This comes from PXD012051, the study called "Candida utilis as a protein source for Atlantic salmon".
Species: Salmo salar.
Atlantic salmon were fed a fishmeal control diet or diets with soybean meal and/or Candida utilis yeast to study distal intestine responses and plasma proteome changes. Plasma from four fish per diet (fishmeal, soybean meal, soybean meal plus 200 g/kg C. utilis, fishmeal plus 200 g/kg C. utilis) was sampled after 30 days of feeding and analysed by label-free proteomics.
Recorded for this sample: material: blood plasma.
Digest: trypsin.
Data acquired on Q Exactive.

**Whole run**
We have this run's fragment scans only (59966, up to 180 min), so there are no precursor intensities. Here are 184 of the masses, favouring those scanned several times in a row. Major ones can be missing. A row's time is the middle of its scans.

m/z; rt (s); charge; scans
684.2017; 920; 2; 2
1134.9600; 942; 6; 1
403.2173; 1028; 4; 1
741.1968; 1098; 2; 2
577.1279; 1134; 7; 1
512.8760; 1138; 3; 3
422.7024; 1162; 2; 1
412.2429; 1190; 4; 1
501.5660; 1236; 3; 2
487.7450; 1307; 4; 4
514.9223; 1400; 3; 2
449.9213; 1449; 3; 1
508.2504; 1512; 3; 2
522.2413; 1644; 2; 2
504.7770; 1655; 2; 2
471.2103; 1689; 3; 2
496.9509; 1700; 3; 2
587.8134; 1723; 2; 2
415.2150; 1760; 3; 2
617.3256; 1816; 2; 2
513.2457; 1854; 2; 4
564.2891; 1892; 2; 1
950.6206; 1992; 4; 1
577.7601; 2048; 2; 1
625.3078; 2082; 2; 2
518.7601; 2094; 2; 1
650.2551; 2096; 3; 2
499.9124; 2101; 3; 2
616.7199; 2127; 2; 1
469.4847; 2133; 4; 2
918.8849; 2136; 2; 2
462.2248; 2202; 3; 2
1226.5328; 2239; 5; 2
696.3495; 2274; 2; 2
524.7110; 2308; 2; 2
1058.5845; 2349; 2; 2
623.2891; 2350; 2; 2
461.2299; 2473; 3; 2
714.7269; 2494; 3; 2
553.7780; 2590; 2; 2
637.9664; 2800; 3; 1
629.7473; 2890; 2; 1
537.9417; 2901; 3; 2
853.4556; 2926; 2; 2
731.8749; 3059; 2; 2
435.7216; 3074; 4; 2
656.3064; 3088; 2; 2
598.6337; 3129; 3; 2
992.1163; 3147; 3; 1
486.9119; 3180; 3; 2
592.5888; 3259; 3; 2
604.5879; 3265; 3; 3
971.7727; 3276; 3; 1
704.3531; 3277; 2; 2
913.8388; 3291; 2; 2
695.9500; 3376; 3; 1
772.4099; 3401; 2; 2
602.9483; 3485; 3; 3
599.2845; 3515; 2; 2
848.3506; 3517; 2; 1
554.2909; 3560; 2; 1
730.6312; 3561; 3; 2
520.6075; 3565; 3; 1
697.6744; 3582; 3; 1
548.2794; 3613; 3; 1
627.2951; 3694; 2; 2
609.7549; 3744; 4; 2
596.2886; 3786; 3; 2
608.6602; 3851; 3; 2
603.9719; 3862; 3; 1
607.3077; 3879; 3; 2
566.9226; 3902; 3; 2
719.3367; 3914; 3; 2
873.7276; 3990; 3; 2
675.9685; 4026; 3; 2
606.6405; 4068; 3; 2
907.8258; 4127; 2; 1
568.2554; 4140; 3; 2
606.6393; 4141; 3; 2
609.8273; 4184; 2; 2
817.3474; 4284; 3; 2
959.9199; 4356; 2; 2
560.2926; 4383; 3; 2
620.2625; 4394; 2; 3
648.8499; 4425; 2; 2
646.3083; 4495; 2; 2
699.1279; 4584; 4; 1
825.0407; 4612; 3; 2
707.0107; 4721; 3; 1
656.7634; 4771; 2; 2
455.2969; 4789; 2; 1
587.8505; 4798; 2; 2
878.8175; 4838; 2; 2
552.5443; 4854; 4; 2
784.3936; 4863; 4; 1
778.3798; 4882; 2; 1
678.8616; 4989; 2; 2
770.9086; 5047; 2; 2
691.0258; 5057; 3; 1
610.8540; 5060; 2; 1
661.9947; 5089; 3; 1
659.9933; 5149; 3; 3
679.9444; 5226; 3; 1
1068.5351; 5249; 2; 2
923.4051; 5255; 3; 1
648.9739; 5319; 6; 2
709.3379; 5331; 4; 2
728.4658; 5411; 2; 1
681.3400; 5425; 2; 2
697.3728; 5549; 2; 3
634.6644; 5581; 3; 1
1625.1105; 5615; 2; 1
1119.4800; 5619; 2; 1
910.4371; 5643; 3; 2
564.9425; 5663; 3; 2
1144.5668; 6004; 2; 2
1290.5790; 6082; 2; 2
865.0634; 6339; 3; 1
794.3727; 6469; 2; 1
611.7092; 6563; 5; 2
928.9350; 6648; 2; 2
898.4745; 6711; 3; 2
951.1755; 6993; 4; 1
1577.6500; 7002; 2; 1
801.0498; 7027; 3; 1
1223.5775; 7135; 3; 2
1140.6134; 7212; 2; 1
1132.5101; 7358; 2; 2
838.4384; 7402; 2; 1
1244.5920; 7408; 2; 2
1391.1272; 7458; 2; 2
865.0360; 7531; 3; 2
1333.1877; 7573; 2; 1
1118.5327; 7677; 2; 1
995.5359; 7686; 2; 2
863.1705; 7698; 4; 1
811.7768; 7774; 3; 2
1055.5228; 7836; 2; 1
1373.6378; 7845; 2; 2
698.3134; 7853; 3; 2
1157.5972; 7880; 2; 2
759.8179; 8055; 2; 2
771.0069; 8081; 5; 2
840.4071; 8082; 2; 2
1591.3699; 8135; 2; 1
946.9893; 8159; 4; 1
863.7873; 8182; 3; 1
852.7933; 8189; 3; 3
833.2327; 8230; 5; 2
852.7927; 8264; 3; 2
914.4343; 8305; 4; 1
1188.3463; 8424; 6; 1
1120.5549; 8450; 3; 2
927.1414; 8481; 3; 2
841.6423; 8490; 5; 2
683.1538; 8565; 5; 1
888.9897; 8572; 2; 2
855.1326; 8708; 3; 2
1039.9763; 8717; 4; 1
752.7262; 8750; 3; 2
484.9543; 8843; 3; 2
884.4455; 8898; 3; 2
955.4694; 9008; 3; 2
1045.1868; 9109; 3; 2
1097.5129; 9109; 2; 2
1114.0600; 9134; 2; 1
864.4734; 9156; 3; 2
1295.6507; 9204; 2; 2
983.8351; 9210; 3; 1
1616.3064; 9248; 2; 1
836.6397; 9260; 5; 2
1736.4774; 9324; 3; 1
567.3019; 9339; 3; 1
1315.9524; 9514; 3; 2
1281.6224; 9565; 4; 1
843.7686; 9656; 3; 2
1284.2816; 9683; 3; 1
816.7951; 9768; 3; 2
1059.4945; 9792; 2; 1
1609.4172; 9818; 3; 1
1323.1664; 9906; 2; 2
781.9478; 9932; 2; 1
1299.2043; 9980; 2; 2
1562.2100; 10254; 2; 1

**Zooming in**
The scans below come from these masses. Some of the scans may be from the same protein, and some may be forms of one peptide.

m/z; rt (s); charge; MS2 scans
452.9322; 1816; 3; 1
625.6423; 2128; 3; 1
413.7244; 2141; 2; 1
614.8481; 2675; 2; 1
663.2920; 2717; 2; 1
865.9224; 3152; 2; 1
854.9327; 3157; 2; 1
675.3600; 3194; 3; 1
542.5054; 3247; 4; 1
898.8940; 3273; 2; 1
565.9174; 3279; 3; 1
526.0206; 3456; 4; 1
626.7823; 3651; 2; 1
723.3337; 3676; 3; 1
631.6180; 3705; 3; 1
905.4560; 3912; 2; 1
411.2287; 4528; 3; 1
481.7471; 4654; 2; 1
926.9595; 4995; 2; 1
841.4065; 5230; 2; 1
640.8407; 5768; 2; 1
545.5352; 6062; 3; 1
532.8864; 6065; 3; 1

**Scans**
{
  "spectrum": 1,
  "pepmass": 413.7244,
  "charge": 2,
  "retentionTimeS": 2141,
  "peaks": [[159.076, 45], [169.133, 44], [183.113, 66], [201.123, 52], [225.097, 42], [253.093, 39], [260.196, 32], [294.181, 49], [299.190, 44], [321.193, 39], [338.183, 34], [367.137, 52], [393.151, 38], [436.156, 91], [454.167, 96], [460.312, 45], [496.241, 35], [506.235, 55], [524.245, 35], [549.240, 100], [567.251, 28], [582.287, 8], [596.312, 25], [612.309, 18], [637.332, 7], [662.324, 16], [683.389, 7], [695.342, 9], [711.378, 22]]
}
Fragment ions: 549.24 = b(5)-H2O+, 454.17 = b(4)+, 436.16 = b(4)-H2O+, 183.11 = int(SL-H2O), 201.12 = int(SL), 367.14 = b(3)+, 460.31 = y(4)+, 299.19 = y(5)++, 225.10 = int(HS), 253.09 = int(DH), 338.18 = int(HSL), 260.20 = y(2)+, 567.25 = b(5)+, 662.32 = b(6)-H2O+
ID: [Carbamyl]-ADHSLLK, 85%

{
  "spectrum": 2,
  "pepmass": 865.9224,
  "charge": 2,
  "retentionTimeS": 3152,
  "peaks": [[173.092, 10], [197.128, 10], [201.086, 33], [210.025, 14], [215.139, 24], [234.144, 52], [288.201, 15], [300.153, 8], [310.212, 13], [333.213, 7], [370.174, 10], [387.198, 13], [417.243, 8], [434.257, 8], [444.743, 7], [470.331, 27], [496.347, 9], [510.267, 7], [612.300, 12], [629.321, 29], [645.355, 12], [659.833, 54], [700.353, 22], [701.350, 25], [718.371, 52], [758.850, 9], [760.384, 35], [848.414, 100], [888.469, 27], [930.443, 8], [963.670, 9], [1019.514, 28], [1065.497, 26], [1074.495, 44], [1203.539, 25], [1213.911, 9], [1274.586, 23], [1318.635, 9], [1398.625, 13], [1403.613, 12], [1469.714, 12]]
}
Fragment ions: none made
ID: no confident match

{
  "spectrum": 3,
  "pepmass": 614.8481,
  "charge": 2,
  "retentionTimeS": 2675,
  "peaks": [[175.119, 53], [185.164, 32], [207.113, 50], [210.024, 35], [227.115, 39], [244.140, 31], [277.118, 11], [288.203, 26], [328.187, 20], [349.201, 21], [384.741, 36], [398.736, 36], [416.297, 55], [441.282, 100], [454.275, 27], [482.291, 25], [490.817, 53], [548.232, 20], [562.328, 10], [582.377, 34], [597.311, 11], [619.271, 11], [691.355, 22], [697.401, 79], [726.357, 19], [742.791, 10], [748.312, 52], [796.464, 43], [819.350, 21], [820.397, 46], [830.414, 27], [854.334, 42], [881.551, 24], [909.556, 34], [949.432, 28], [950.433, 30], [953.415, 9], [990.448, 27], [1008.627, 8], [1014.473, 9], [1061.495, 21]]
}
Fragment ions: 697.40 = b(6)+, 796.46 = b(7)+, 227.12 = b(2)-NH3+, 398.74 = b(7)++, 909.56 = b(8)+, 582.38 = b(5)+, 244.14 = b(2)+, 454.28 = b(4)+, 881.55 = a(8)+, 349.20 = b(6)++, 328.19 = int(DVL), 562.33 = b(10)++, 1008.63 = b(9)+
ID: SRPLKDVLVDS, 99%

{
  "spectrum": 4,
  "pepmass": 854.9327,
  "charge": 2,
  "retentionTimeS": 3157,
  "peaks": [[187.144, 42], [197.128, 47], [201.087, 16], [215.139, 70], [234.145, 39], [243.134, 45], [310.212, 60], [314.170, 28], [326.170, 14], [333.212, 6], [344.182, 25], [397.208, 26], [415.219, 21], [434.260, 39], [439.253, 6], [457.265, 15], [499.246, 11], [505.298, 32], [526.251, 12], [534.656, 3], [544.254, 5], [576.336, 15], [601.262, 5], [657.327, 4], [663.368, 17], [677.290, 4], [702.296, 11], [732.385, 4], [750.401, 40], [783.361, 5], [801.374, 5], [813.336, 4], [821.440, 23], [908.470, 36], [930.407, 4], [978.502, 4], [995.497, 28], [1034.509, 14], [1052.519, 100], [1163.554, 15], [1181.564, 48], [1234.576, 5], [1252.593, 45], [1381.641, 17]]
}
Fragment ions: 1052.52 = y(12)+, 215.14 = b(2)+, 310.21 = b(3)-H2O+, 1181.56 = y(13)+, 197.13 = b(2)-H2O+, 1252.59 = y(14)+, 243.13 = int(LE), 187.14 = a(2)+, 750.40 = y(8)+, 234.15 = y(2)+, 434.26 = y(4)+, 908.47 = y(10)+, 505.30 = y(5)+, 314.17 = int(LEA), 995.50 = y(11)+, 344.18 = int(TLE), 821.44 = y(9)+, 415.22 = int(TLEA), 663.37 = y(7)+, 1381.64 = y(15)+, 201.09 = int(EA), 576.34 = y(6)+, 1163.55 = y(13)-H2O+, 457.27 = b(4)+, 326.17 = int(TLE-H2O), 1034.51 = y(12)-H2O+, 333.21 = y(3)+, 439.25 = b(4)-H2O+, 1234.58 = y(14)-H2O+, 732.39 = y(8)-H2O+
ID: LTLEAEGSSASSAATVSK, 99%

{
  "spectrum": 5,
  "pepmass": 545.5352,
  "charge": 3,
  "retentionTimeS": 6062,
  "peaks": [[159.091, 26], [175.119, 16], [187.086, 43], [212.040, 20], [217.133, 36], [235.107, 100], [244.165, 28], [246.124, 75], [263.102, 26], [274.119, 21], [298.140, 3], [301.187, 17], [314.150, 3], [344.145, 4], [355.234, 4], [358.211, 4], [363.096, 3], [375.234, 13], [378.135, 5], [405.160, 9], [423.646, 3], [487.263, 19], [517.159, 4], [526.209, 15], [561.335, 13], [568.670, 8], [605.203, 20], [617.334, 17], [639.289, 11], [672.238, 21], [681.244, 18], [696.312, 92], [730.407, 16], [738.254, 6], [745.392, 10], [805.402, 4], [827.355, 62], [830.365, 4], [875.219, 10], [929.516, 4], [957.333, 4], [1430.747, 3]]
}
Fragment ions: 246.12 = a(2)+, 244.17 = y(2)+, 159.09 = Imm-W, 672.24 = y(11)-H2O++, 274.12 = b(2)+, 487.26 = y(4)+, 681.24 = y(11)++, 301.19 = y(3)+, 405.16 = int(PFC[Carbamidomethyl]), 378.14 = y(6)++, 957.33 = y(8)+, 363.10 = int(C[Carbamidomethyl]SD)
ID: SWPFC[Carbamidomethyl]SDDDWGPK + a calcium ion in place of two protons (+37.947 Da) (site open), 90%

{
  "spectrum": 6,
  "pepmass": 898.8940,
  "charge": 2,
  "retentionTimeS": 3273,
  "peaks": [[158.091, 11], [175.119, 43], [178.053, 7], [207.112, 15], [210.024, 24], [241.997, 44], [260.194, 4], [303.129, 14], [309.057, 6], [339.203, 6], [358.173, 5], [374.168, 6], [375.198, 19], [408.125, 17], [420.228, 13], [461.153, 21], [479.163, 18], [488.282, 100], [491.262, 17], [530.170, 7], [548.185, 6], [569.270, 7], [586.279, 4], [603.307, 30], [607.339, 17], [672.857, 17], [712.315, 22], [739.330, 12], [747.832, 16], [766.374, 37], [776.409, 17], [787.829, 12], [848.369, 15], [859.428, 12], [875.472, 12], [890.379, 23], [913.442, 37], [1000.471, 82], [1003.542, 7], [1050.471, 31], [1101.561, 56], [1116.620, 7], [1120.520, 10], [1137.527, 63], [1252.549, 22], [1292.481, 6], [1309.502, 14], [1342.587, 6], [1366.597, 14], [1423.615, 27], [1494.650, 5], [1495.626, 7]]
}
Fragment ions: 488.28 = y(4)+, 1000.47 = y(8)+, 1137.53 = y(9)+, 175.12 = y(1)+, 913.44 = y(7)+, 766.37 = y(6)+, 603.31 = y(5)+, 1423.62 = y(12)+, 890.38 = parent-NH3++, 1252.55 = y(10)+, 712.32 = y(12)++, 375.20 = y(3)+, 747.83 = y(13)++, 848.37 = y(15)++, 1366.60 = y(11)+, 1309.50 = b(12)+, 303.13 = b(3)+, 158.09 = y(1)-NH3+, 569.27 = y(9)++, 374.17 = b(4)+, 1292.48 = b(12)-NH3+, 1494.65 = y(13)+, 358.17 = y(3)-NH3+, 586.28 = y(5)-NH3+
ID: TSNAGNDHSFYDLAER, 99%

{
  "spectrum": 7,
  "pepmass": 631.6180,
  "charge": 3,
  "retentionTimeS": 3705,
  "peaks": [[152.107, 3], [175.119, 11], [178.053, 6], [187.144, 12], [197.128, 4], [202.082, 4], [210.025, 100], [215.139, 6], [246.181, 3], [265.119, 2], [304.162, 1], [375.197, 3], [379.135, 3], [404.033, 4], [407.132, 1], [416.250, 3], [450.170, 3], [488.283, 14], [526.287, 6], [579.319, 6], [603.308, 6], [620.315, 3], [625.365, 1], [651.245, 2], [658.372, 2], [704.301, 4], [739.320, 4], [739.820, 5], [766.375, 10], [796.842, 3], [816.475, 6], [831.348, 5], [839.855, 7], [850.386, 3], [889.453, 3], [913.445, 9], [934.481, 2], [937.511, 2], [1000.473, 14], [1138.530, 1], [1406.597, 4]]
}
Relative to scan 6, this peptide measures about 96.06 Da heavier. Shared peaks include that scan's y(1)+, y(3)+, y(4)+, y(5)+, y(6)+, y(7)+ and y(8)+.
Fragment ions: 1000.47 = y(8)+, 488.28 = y(4)+, 187.14 = a(2)+, 175.12 = y(1)+, 766.38 = y(6)+, 913.45 = y(7)+, 839.86 = y(15)++, 603.31 = y(5)+, 215.14 = b(2)+, 831.35 = y(15)-NH3++, 739.82 = y(13)++ isotope, 197.13 = b(2)-H2O+, 1406.60 = y(12)+, 739.32 = y(13)++, 375.20 = y(3)+, 304.16 = y(2)+, 407.13 = int(GN[Ammonia-loss]DH)
ID: LTSNAGN[Ammonia-loss]DHSFYDLAER, 70%

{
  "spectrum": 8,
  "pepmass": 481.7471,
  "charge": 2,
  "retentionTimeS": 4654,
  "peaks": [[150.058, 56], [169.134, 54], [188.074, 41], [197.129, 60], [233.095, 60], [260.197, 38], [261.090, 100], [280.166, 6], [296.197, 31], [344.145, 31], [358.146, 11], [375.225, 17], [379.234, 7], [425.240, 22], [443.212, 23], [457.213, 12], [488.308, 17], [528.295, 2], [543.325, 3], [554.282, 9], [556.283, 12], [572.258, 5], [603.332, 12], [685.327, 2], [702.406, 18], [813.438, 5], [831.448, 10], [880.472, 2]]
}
Fragment ions: 261.09 = b(2)+, 233.10 = a(2)+, 260.20 = y(2)+, 344.15 = int(EVD), 443.21 = int(VDID), 702.41 = y(6)+, 375.23 = y(3)+, 488.31 = y(4)+, 603.33 = y(5)+, 831.45 = y(7)+, 813.44 = y(7)-H2O+
ID: MEVDIDIK, 99%

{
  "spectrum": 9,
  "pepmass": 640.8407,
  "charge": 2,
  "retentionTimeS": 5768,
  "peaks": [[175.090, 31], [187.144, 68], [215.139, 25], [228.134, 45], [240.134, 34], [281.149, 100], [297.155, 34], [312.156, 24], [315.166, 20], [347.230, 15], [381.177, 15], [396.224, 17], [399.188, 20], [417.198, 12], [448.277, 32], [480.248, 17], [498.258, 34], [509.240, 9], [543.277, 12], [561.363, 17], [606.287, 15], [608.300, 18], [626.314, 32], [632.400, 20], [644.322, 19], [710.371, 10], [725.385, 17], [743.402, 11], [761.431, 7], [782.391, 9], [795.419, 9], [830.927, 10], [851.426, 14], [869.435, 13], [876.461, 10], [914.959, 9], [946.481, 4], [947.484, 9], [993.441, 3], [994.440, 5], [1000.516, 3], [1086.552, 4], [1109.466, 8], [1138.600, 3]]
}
Fragment ions: 281.15 = y(2)+, 228.13 = b(2)+, 297.16 = b(3)-H2O+, 626.31 = b(6)-H2O+, 315.17 = b(3)+, 644.32 = b(6)+, 725.39 = b(7)-H2O+, 396.22 = b(4)-H2O+, 869.44 = b(9)-H2O+, 543.28 = b(5)+, 417.20 = int(SVET)
ID: VQSVETVGSLYV, 99%

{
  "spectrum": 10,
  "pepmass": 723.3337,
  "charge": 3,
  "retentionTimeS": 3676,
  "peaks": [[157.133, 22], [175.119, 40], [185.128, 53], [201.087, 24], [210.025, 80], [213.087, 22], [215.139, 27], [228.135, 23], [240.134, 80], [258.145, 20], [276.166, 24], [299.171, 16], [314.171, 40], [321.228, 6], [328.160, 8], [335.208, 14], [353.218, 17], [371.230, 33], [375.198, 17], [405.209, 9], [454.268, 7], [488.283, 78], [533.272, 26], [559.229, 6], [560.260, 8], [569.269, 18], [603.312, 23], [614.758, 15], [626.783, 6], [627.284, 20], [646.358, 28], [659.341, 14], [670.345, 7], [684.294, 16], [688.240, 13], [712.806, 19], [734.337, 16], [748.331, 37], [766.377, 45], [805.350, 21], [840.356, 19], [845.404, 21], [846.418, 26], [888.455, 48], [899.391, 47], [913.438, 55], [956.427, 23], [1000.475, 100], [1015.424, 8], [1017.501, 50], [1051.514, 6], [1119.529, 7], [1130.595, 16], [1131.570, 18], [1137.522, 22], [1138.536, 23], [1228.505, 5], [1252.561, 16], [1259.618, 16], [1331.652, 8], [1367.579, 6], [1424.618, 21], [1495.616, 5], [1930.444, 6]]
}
Compared with scan 6, the neutral mass is about 371.21 Da heavier. The peaks in common include scan 6's y(4)+, y(5)+, y(6)+, y(7)+, y(8)+, y(9)+, y(9)++ and y(10)+.
Fragment ions: 1000.48 = y(8)+, 240.13 = b(2)-H2O+, 488.28 = y(4)+, 913.44 = y(7)+, 185.13 = int(LA), 899.39 = y(16)++, 766.38 = y(6)+, 175.12 = y(1)+, 314.17 = int(LAE), 748.33 = y(13)++, 371.23 = b(3)+, 215.14 = int(LT), 201.09 = int(AE), 603.31 = y(5)+, 157.13 = int(LA-CO), 1137.52 = y(9)+, 805.35 = y(14)++, 1424.62 = y(12)+, 258.15 = b(2)+, 840.36 = y(15)-NH3++, 712.81 = y(12)++, 569.27 = y(9)++, 353.22 = b(3)-H2O+, 375.20 = y(3)+, 1252.56 = y(10)+, 684.29 = y(11)++, 560.26 = y(9)-H2O++, 454.27 = b(4)-H2O+, 1119.53 = y(9)-H2O+, 1367.58 = y(11)+, 626.78 = y(10)++
ID: EKLTSNAGN[Deamidated]DHSFYDLAER, 99%

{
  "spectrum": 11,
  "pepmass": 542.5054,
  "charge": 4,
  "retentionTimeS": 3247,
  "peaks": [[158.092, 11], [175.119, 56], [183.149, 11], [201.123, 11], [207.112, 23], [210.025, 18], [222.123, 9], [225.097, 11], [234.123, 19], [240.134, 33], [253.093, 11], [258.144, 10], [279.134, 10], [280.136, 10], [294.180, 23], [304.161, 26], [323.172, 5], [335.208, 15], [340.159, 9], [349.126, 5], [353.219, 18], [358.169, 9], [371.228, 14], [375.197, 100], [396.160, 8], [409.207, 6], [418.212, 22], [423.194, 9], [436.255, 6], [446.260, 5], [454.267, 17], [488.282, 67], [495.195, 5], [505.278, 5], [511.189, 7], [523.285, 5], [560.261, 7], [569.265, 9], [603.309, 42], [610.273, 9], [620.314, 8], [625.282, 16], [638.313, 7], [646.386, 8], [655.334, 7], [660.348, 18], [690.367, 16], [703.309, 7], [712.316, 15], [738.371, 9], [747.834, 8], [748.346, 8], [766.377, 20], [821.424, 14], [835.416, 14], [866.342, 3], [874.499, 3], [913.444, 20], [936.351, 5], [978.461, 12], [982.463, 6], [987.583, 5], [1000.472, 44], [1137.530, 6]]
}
Relative to scan 10, the neutral mass is about 0.99 Da lighter. Recurring here: that scan's y(3)+, y(4)+, y(5)+, y(6)+, y(7)+, y(8)+, y(9)+ and y(9)++. Shifted by that mass, divided by the ion's charge: that scan's y(12)++ to 712.32, y(13)++ to 747.83.
Fragment ions: 375.20 = y(3)+, 488.28 = y(4)+, 175.12 = y(1)+, 1000.47 = y(8)+, 603.31 = y(5)+, 240.13 = b(2)-H2O+, 304.16 = y(2)+, 913.44 = y(7)+, 766.38 = y(6)+, 353.22 = b(3)-H2O+, 454.27 = b(4)-H2O+, 712.32 = y(12)++, 371.23 = b(3)+, 225.10 = int(HS), 158.09 = y(1)-NH3+, 253.09 = int(DH), 258.14 = b(2)+, 358.17 = y(3)-NH3+, 569.27 = y(9)++, 747.83 = y(13)++, 560.26 = y(9)-H2O++, 655.33 = b(6)-H2O+, 703.31 = y(12)-H2O++, 1137.53 = y(9)+, 982.46 = y(8)-H2O+
ID: EKLTSNAGNDHSFYDLAER, 99%

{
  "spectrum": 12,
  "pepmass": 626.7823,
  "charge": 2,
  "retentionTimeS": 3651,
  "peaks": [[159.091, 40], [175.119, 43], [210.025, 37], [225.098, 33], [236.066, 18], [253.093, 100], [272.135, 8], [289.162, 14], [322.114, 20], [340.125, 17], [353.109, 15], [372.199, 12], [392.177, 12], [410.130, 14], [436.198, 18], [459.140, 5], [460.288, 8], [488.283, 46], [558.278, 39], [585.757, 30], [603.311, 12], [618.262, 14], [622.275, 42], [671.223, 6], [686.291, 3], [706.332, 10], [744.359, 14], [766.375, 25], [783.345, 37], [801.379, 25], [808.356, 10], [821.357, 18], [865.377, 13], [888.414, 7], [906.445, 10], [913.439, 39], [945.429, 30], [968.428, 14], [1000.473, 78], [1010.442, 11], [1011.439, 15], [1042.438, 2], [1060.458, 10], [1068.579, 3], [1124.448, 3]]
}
Relative to scan 6, the neutral mass is about 544.22 Da lighter. The peaks in common include scan 6's y(1)+, y(4)+, y(5)+, y(6)+, y(7)+ and y(8)+.
Fragment ions: 253.09 = b(2)+, 1000.47 = y(8)+, 488.28 = y(4)+, 175.12 = y(1)+, 913.44 = y(7)+, 225.10 = a(2)+, 766.38 = y(6)+, 322.11 = b(3)-H2O+, 340.13 = b(3)+, 603.31 = y(5)+
ID: DHSFYDLAER, 99%

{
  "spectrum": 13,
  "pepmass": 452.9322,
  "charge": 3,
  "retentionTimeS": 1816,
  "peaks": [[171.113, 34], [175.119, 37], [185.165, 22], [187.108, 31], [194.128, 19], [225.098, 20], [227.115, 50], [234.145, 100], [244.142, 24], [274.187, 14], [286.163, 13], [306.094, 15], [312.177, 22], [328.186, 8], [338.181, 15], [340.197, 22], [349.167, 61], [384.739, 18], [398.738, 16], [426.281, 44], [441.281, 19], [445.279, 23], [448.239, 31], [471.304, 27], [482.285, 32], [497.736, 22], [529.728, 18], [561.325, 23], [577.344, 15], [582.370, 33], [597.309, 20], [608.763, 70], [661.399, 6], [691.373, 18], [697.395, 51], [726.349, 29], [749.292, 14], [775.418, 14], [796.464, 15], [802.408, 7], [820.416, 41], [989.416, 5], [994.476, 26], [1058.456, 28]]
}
Against scan 3, the neutral mass is about 128.09 Da heavier. Shared peaks include scan 3's b(2)+, b(5)+, b(6)+, b(7)+ and b(7)++.
Fragment ions: 234.15 = y(2)+, 349.17 = y(3)+, 697.40 = b(6)+, 227.12 = b(2)-NH3+, 582.37 = b(5)+, 448.24 = y(4)+, 244.14 = b(2)+, 561.33 = y(5)+, 340.20 = b(6)-H2O++, 398.74 = b(7)++, 796.46 = b(7)+, 775.42 = y(7)+, 328.19 = int(DVL)
ID: SRPLKDVLVDSK, 99%

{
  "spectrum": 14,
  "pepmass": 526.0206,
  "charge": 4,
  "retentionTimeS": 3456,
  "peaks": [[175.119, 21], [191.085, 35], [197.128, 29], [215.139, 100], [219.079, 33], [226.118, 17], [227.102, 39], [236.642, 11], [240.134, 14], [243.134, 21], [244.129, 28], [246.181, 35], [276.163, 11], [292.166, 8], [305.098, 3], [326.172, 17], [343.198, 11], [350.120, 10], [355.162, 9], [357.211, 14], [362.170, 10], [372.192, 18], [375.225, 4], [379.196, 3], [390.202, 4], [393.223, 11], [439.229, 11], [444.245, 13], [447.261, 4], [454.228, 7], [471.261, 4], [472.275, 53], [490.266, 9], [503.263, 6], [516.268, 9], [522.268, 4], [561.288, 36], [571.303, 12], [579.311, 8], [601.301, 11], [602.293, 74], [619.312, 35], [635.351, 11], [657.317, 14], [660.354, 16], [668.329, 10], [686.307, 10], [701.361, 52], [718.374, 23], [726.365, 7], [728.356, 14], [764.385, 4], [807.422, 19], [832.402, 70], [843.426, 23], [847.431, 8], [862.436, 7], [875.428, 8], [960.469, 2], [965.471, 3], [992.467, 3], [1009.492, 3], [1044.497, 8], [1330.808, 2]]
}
Fragment ions: 602.29 = b(11)-NH3++, 472.28 = y(4)+, 246.18 = y(2)+, 326.17 = int(PEV), 357.21 = y(3)-H2O+, 236.64 = y(4)++, 668.33 = b(12)++, 362.17 = b(3)-NH3+, 579.31 = b(5)+, 292.17 = b(2)+, 726.37 = y(12)++, 375.23 = y(3)+, 1009.49 = y(8)+, 379.20 = b(3)+, 992.47 = y(8)-NH3+
ID: YKSSLAGEQKQDFFPEVK, 99%

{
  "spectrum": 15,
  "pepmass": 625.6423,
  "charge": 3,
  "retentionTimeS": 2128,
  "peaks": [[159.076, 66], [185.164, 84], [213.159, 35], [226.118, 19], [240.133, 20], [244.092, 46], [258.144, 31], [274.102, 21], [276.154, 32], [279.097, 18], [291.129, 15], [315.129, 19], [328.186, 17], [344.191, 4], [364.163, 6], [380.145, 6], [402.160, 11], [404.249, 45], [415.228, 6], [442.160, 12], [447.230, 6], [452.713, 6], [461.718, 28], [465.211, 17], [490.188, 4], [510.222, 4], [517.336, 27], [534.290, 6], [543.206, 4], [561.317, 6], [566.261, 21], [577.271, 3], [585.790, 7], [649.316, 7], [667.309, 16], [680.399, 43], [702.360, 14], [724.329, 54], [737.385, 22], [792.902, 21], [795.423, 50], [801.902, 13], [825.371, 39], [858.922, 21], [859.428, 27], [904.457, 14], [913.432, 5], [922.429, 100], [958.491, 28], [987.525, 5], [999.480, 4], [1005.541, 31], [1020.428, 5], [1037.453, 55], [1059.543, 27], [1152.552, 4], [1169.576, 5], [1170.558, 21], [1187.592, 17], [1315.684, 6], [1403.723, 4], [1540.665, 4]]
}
Fragment ions: 159.08 = b(2)+, 795.42 = y(6)+, 404.25 = y(3)+, 680.40 = y(5)+, 276.15 = y(2)+, 258.14 = y(2)-H2O+, 958.49 = y(7)+, 517.34 = y(4)+, 859.43 = y(14)++ isotope, 1059.54 = y(8)+, 737.39 = y(12)++, 792.90 = y(13)-NH3++, 274.10 = b(3)+, 1170.56 = y(9)-NH3+, 858.92 = y(14)++, 315.13 = int(ADQ), 1187.59 = y(9)+, 442.16 = int(YDY), 402.16 = b(4)+, 585.79 = y(9)-NH3++, 380.15 = int(TYD), 415.23 = int(QASK), 534.29 = int(YLKE), 1315.68 = y(10)+, 1169.58 = y(9)-H2O+, 344.19 = int(SKQ), 543.21 = b(6)-NH3+
ID: SADQASKQTYDYLKEK, 99%

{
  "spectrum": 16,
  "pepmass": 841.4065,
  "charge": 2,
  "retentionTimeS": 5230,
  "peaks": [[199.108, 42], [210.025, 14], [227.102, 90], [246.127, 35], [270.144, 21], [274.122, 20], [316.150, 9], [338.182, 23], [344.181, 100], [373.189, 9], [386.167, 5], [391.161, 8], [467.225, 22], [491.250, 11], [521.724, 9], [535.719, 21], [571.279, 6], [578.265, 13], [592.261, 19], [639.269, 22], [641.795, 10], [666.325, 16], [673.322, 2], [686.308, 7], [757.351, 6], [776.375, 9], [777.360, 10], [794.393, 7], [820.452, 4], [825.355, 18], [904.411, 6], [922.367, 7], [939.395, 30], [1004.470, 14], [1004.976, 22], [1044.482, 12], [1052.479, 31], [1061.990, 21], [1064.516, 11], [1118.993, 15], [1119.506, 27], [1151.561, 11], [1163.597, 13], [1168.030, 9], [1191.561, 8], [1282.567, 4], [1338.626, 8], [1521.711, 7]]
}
Fragment ions: 344.18 = y(3)+, 270.14 = b(3)-H2O+, 1044.48 = b(10)+, 491.25 = y(4)+, 1191.56 = b(11)+, 1338.63 = b(12)+, 673.32 = b(7)+
ID: SSLAGEQKQDFFPEV, 80%

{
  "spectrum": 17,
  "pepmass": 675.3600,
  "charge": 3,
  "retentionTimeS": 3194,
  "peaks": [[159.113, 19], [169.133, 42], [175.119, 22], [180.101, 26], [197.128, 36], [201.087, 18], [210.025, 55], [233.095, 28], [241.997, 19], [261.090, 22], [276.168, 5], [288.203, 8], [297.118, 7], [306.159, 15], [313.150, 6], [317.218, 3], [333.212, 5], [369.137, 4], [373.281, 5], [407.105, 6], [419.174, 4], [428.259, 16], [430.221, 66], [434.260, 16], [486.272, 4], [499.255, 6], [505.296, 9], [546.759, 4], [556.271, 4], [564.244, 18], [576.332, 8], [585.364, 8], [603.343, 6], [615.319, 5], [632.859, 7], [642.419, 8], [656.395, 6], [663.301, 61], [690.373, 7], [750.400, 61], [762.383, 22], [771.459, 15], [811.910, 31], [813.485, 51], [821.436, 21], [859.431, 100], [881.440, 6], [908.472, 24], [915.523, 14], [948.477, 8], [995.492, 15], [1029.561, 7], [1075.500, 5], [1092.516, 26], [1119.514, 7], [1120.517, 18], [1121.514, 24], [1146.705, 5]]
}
Fragment ions: 750.40 = y(8)+, 908.47 = y(10)+, 821.44 = y(9)+, 159.11 = a(2)+, 434.26 = y(4)+, 995.49 = y(11)+, 771.46 = b(7)+, 505.30 = y(5)+, 576.33 = y(6)+, 642.42 = b(6)+, 333.21 = y(3)+, 486.27 = b(9)++
ID: SVKLTLEAEGSSASSAATVSK as its M+1 isotope, 99%

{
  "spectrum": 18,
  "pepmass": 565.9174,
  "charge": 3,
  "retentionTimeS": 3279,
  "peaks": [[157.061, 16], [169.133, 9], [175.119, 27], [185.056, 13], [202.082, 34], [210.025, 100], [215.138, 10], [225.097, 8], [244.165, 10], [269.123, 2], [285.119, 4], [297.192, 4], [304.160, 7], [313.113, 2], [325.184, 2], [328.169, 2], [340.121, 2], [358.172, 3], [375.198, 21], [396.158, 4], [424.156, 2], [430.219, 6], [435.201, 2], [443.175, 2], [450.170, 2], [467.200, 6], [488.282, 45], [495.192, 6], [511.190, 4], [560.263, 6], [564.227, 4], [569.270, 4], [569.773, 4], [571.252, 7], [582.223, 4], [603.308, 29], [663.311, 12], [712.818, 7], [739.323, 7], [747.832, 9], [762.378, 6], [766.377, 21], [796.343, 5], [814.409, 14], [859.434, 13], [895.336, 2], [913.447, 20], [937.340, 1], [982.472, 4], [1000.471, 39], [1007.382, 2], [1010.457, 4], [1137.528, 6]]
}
Compared with scan 6, this peptide measures about 101.04 Da lighter. Shared peaks include that scan's y(4)+, y(5)+, y(6)+, y(7)+, y(8)+, y(9)+, y(9)++ and y(13)++. Shifted by that mass: scan 6's b(3)+ to 202.08 (b(2)+ here).
Fragment ions: 488.28 = y(4)+, 1000.47 = y(8)+, 202.08 = b(2)+, 603.31 = y(5)+, 175.12 = y(1)+, 766.38 = y(6)+, 375.20 = y(3)+, 913.45 = y(7)+, 185.06 = b(2)-NH3+, 747.83 = y(13)++, 225.10 = int(HS), 304.16 = y(2)+, 739.32 = y(13)-NH3++, 560.26 = y(9)-H2O++, 1137.53 = y(9)+, 796.34 = y(14)-NH3++, 569.77 = y(9)++ isotope, 569.27 = y(9)++, 358.17 = y(3)-NH3+, 313.11 = b(4)-NH3+, 340.12 = b(7)-NH3++, 424.16 = int(GNDH)
ID: SNAGNDHSFYDLAER, 99%

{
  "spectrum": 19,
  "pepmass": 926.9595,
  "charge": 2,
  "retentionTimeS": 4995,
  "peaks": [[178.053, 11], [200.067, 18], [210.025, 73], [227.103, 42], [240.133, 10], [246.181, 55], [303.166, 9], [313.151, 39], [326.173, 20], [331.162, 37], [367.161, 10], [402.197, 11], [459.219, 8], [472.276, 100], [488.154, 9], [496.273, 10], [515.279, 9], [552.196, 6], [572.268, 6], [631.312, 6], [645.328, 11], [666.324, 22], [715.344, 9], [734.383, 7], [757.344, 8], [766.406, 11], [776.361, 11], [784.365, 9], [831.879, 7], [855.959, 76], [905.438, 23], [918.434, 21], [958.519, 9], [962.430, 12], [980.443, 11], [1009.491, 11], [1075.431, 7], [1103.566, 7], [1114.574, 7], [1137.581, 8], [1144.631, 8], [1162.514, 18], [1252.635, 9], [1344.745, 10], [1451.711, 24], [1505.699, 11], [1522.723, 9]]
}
Relative to scan 14, this peptide measures about 248.15 Da lighter. Recurring here: that scan's y(2)+, y(4)+ and y(8)+. Moved by the same mass: scan 14's b(5)+ to 331.16 (b(3)+ here).
Fragment ions: 472.28 = y(4)+, 246.18 = y(2)+, 227.10 = int(PE), 313.15 = b(3)-H2O+, 331.16 = b(3)+, 1451.71 = y(12)+, 918.43 = parent-NH3++, 326.17 = int(PEV), 200.07 = b(2)-H2O+, 1505.70 = y(13)-NH3+, 402.20 = b(4)+, 766.41 = y(6)+, 1009.49 = y(8)+, 303.17 = a(3)+, 459.22 = b(5)+, 1137.58 = y(9)+
ID: [Carbamyl]-SSLAGEQKQDFFPEVK, 90%

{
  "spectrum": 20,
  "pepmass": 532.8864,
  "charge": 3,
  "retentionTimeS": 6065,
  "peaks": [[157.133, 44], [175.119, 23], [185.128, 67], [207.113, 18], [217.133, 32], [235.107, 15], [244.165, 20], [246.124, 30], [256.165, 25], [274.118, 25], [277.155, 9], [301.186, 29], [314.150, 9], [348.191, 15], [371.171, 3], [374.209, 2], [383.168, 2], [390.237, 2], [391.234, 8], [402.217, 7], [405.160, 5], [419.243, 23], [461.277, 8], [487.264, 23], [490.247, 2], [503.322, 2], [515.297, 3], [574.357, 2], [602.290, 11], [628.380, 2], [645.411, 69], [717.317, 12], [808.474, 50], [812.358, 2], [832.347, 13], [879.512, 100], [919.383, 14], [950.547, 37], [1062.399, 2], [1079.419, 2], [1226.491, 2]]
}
Relative to scan 5, this peptide measures about 37.95 Da lighter. Recurring here: that scan's b(2)+, y(2)+, y(3)+ and y(4)+. Moved by the same mass: scan 5's y(8)+ to 919.38.
Fragment ions: 246.12 = a(2)+, 301.19 = y(3)+, 274.12 = b(2)+, 487.26 = y(4)+, 244.17 = y(2)+, 919.38 = y(8)+, 832.35 = y(7)+, 717.32 = y(6)+, 602.29 = y(5)+, 405.16 = int(PFC[Carbamidomethyl]), 371.17 = b(3)+, 1079.42 = y(9)+, 1226.49 = y(10)+, 1062.40 = y(9)-NH3+
ID: SWPFC[Carbamidomethyl]SDDDWGPK, 99%
Probable co-eluting peptide: LAAYLILMR, charge 2, m/z 532.32; its peaks: 175.12 = y(1)+, 185.13 = b(2)+, 256.17 = b(3)+, 419.24 = y(3)+, 645.41 = y(5)+, 808.47 = y(6)+, 879.51 = y(7)+, 950.55 = y(8)+

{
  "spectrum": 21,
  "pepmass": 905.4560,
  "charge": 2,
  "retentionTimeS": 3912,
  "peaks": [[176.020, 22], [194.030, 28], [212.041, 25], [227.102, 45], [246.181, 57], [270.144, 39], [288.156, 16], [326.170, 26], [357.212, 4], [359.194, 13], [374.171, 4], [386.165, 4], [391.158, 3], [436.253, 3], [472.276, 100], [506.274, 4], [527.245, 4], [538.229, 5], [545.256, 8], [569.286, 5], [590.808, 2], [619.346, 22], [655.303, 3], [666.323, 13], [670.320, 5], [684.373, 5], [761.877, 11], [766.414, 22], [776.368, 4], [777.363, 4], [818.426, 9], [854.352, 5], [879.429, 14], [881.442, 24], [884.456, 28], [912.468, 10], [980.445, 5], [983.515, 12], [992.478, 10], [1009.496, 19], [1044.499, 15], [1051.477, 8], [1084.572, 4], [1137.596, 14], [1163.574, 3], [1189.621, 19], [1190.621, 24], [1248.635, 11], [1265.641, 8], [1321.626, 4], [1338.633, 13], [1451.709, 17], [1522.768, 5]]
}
Compared with scan 19, this peptide measures about 43.01 Da lighter. Recurring here: that scan's y(2)+, y(4)+, y(6)+, y(8)+, y(9)+ and y(12)+. Moved by the same mass: that scan's b(3)+ to 288.16, b(4)+ to 359.19.
Fragment ions: 472.28 = y(4)+, 246.18 = y(2)+, 227.10 = int(PE), 270.14 = b(3)-H2O+, 326.17 = int(PEV), 881.44 = y(7)+, 619.35 = y(5)+, 766.41 = y(6)+, 1009.50 = y(8)+, 1451.71 = y(12)+, 288.16 = b(3)+, 1044.50 = b(10)+, 1137.60 = y(9)+, 359.19 = b(4)+, 1338.63 = b(12)+, 761.88 = y(13)++, 1248.64 = y(10)-NH3+, 992.48 = y(8)-NH3+, 818.43 = y(14)++, 1265.64 = y(10)+, 545.26 = b(6)+, 1522.77 = y(13)+, 538.23 = int(QDFF), 374.17 = int(FPE), 1321.63 = b(12)-NH3+, 357.21 = y(3)-H2O+, 527.25 = b(6)-H2O+, 386.17 = int(AGEQ), 655.30 = b(7)-H2O+
ID: SSLAGEQKQDFFPEVK, 99%

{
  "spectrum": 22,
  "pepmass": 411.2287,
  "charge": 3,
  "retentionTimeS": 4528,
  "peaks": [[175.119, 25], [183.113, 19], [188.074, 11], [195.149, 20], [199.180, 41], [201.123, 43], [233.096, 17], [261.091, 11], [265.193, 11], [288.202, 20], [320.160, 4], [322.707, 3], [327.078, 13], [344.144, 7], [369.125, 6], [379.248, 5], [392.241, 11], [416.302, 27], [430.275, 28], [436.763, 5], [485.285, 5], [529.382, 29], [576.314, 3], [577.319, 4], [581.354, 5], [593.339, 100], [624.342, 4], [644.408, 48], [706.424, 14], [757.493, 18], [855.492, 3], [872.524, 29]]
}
Relative to scan 8, the neutral mass is about 269.18 Da heavier. Recurring here: that scan's b(2)+. Shifted by that mass: that scan's y(2)+ to 529.38 (y(4)+ here), y(3)+ to 644.41 (y(5)+ here), y(4)+ to 757.49 (y(6)+ here), y(5)+ to 872.52 (y(7)+ here).
Fragment ions: 644.41 = y(5)+, 529.38 = y(4)+, 872.52 = y(7)+, 416.30 = y(3)+, 175.12 = y(1)+, 288.20 = y(2)+, 757.49 = y(6)+, 233.10 = a(2)+, 261.09 = b(2)+, 265.19 = y(4)++, 344.14 = int(EVD), 436.76 = y(7)++, 379.25 = y(6)++, 855.49 = y(7)-NH3+, 322.71 = y(5)++
ID: MEVDIDIKLR, 99%

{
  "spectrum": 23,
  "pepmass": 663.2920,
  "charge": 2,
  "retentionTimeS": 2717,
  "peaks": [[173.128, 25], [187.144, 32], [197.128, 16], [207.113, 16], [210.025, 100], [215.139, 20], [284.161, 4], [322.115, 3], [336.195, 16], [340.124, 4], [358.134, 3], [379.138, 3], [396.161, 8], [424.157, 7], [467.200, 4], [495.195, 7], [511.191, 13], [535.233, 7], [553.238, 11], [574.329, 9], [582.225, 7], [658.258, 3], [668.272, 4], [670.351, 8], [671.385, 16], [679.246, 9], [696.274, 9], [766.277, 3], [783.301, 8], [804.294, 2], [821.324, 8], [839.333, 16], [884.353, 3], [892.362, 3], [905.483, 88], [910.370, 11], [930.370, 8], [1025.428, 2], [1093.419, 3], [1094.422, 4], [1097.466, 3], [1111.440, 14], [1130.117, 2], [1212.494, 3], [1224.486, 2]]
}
Fragment ions: 187.14 = a(2)+, 215.14 = b(2)+, 197.13 = b(2)-H2O+, 839.33 = y(7)+, 1111.44 = y(10)+, 910.37 = y(8)+, 553.24 = y(4)+, 821.32 = y(7)-H2O+, 424.16 = int(GNDH), 535.23 = y(4)-H2O+, 284.16 = b(3)-H2O+, 668.27 = y(5)+, 340.12 = int(DHS), 1094.42 = y(10)-NH3+, 1212.49 = y(11)+, 892.36 = y(8)-H2O+, 1093.42 = y(10)-H2O+, 322.12 = int(DHS-H2O), 358.13 = int(AGND)
ID: LTSNAGNDHSFY, 99%

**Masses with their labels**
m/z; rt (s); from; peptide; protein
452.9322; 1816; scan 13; SRPLKDVLVDSK; Fibrinogen alpha chain (A0A1S3N9Y0)
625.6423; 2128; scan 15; SADQASKQTYDYLKEK; Fibrinogen alpha chain (A0A1S3N9Y0)
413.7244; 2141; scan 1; [Carbamyl]-ADHSLLK; Fibrinogen alpha chain (A0A1S3N9Y0)
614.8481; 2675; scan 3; SRPLKDVLVDS; Fibrinogen alpha chain (A0A1S3N9Y0)
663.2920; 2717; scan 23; LTSNAGNDHSFY; Fibrinogen alpha chain (A0A1S3N9Y0)
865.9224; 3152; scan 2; unknown; -
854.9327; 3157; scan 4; LTLEAEGSSASSAATVSK; Fibrinogen alpha chain (A0A1S3N9Y0)
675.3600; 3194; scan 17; SVKLTLEAEGSSASSAATVSK as its M+1 isotope; Fibrinogen alpha chain (A0A1S3N9Y0)
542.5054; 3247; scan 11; EKLTSNAGNDHSFYDLAER; Fibrinogen alpha chain (A0A1S3N9Y0)
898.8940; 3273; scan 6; TSNAGNDHSFYDLAER; Fibrinogen alpha chain (A0A1S3N9Y0)
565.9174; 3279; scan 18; SNAGNDHSFYDLAER; Fibrinogen alpha chain (A0A1S3N9Y0)
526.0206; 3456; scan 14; YKSSLAGEQKQDFFPEVK; Fibrinogen alpha chain (A0A1S3N9Y0)
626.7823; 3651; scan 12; DHSFYDLAER; Fibrinogen alpha chain (A0A1S3N9Y0)
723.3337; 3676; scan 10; EKLTSNAGN[Deamidated]DHSFYDLAER; Fibrinogen alpha chain (A0A1S3N9Y0)
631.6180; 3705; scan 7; LTSNAGN[Ammonia-loss]DHSFYDLAER (uncertain); Fibrinogen alpha chain (A0A1S3N9Y0), if the peptide is right
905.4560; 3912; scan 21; SSLAGEQKQDFFPEVK; Fibrinogen alpha chain (A0A1S3N9Y0)
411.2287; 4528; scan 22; MEVDIDIKLR; Fibrinogen alpha chain (A0A1S3N9Y0)
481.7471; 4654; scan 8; MEVDIDIK; Fibrinogen alpha chain (A0A1S3N9Y0)
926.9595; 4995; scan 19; [Carbamyl]-SSLAGEQKQDFFPEVK; Fibrinogen alpha chain (A0A1S3N9Y0)
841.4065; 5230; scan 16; SSLAGEQKQDFFPEV (uncertain); Fibrinogen alpha chain (A0A1S3N9Y0), if the peptide is right
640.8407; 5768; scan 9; VQSVETVGSLYV; Fibrinogen alpha chain (A0A1S3N9Y0)
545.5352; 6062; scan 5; SWPFC[Carbamidomethyl]SDDDWGPK and a calcium ion in place of two protons (+37.947 Da), position not fixed by the fragments; Fibrinogen alpha chain (A0A1S3N9Y0)
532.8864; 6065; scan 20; SWPFC[Carbamidomethyl]SDDDWGPK; Fibrinogen alpha chain (A0A1S3N9Y0)

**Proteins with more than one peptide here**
- Scans 1, 3, 4, 5, 6, 8, 9, 10, 11, 12, 13, 14, 15, 17, 18, 19, 20, 21, 22 and 23: 17 peptides of Fibrinogen alpha chain (LOC106578169, A0A1S3N9Y0). These scans cover residues 48-60, 74-80, 98-130, 166-175, 209-220 and 223-273 of its 503 residues. Scans 7 and 16 may belong here too.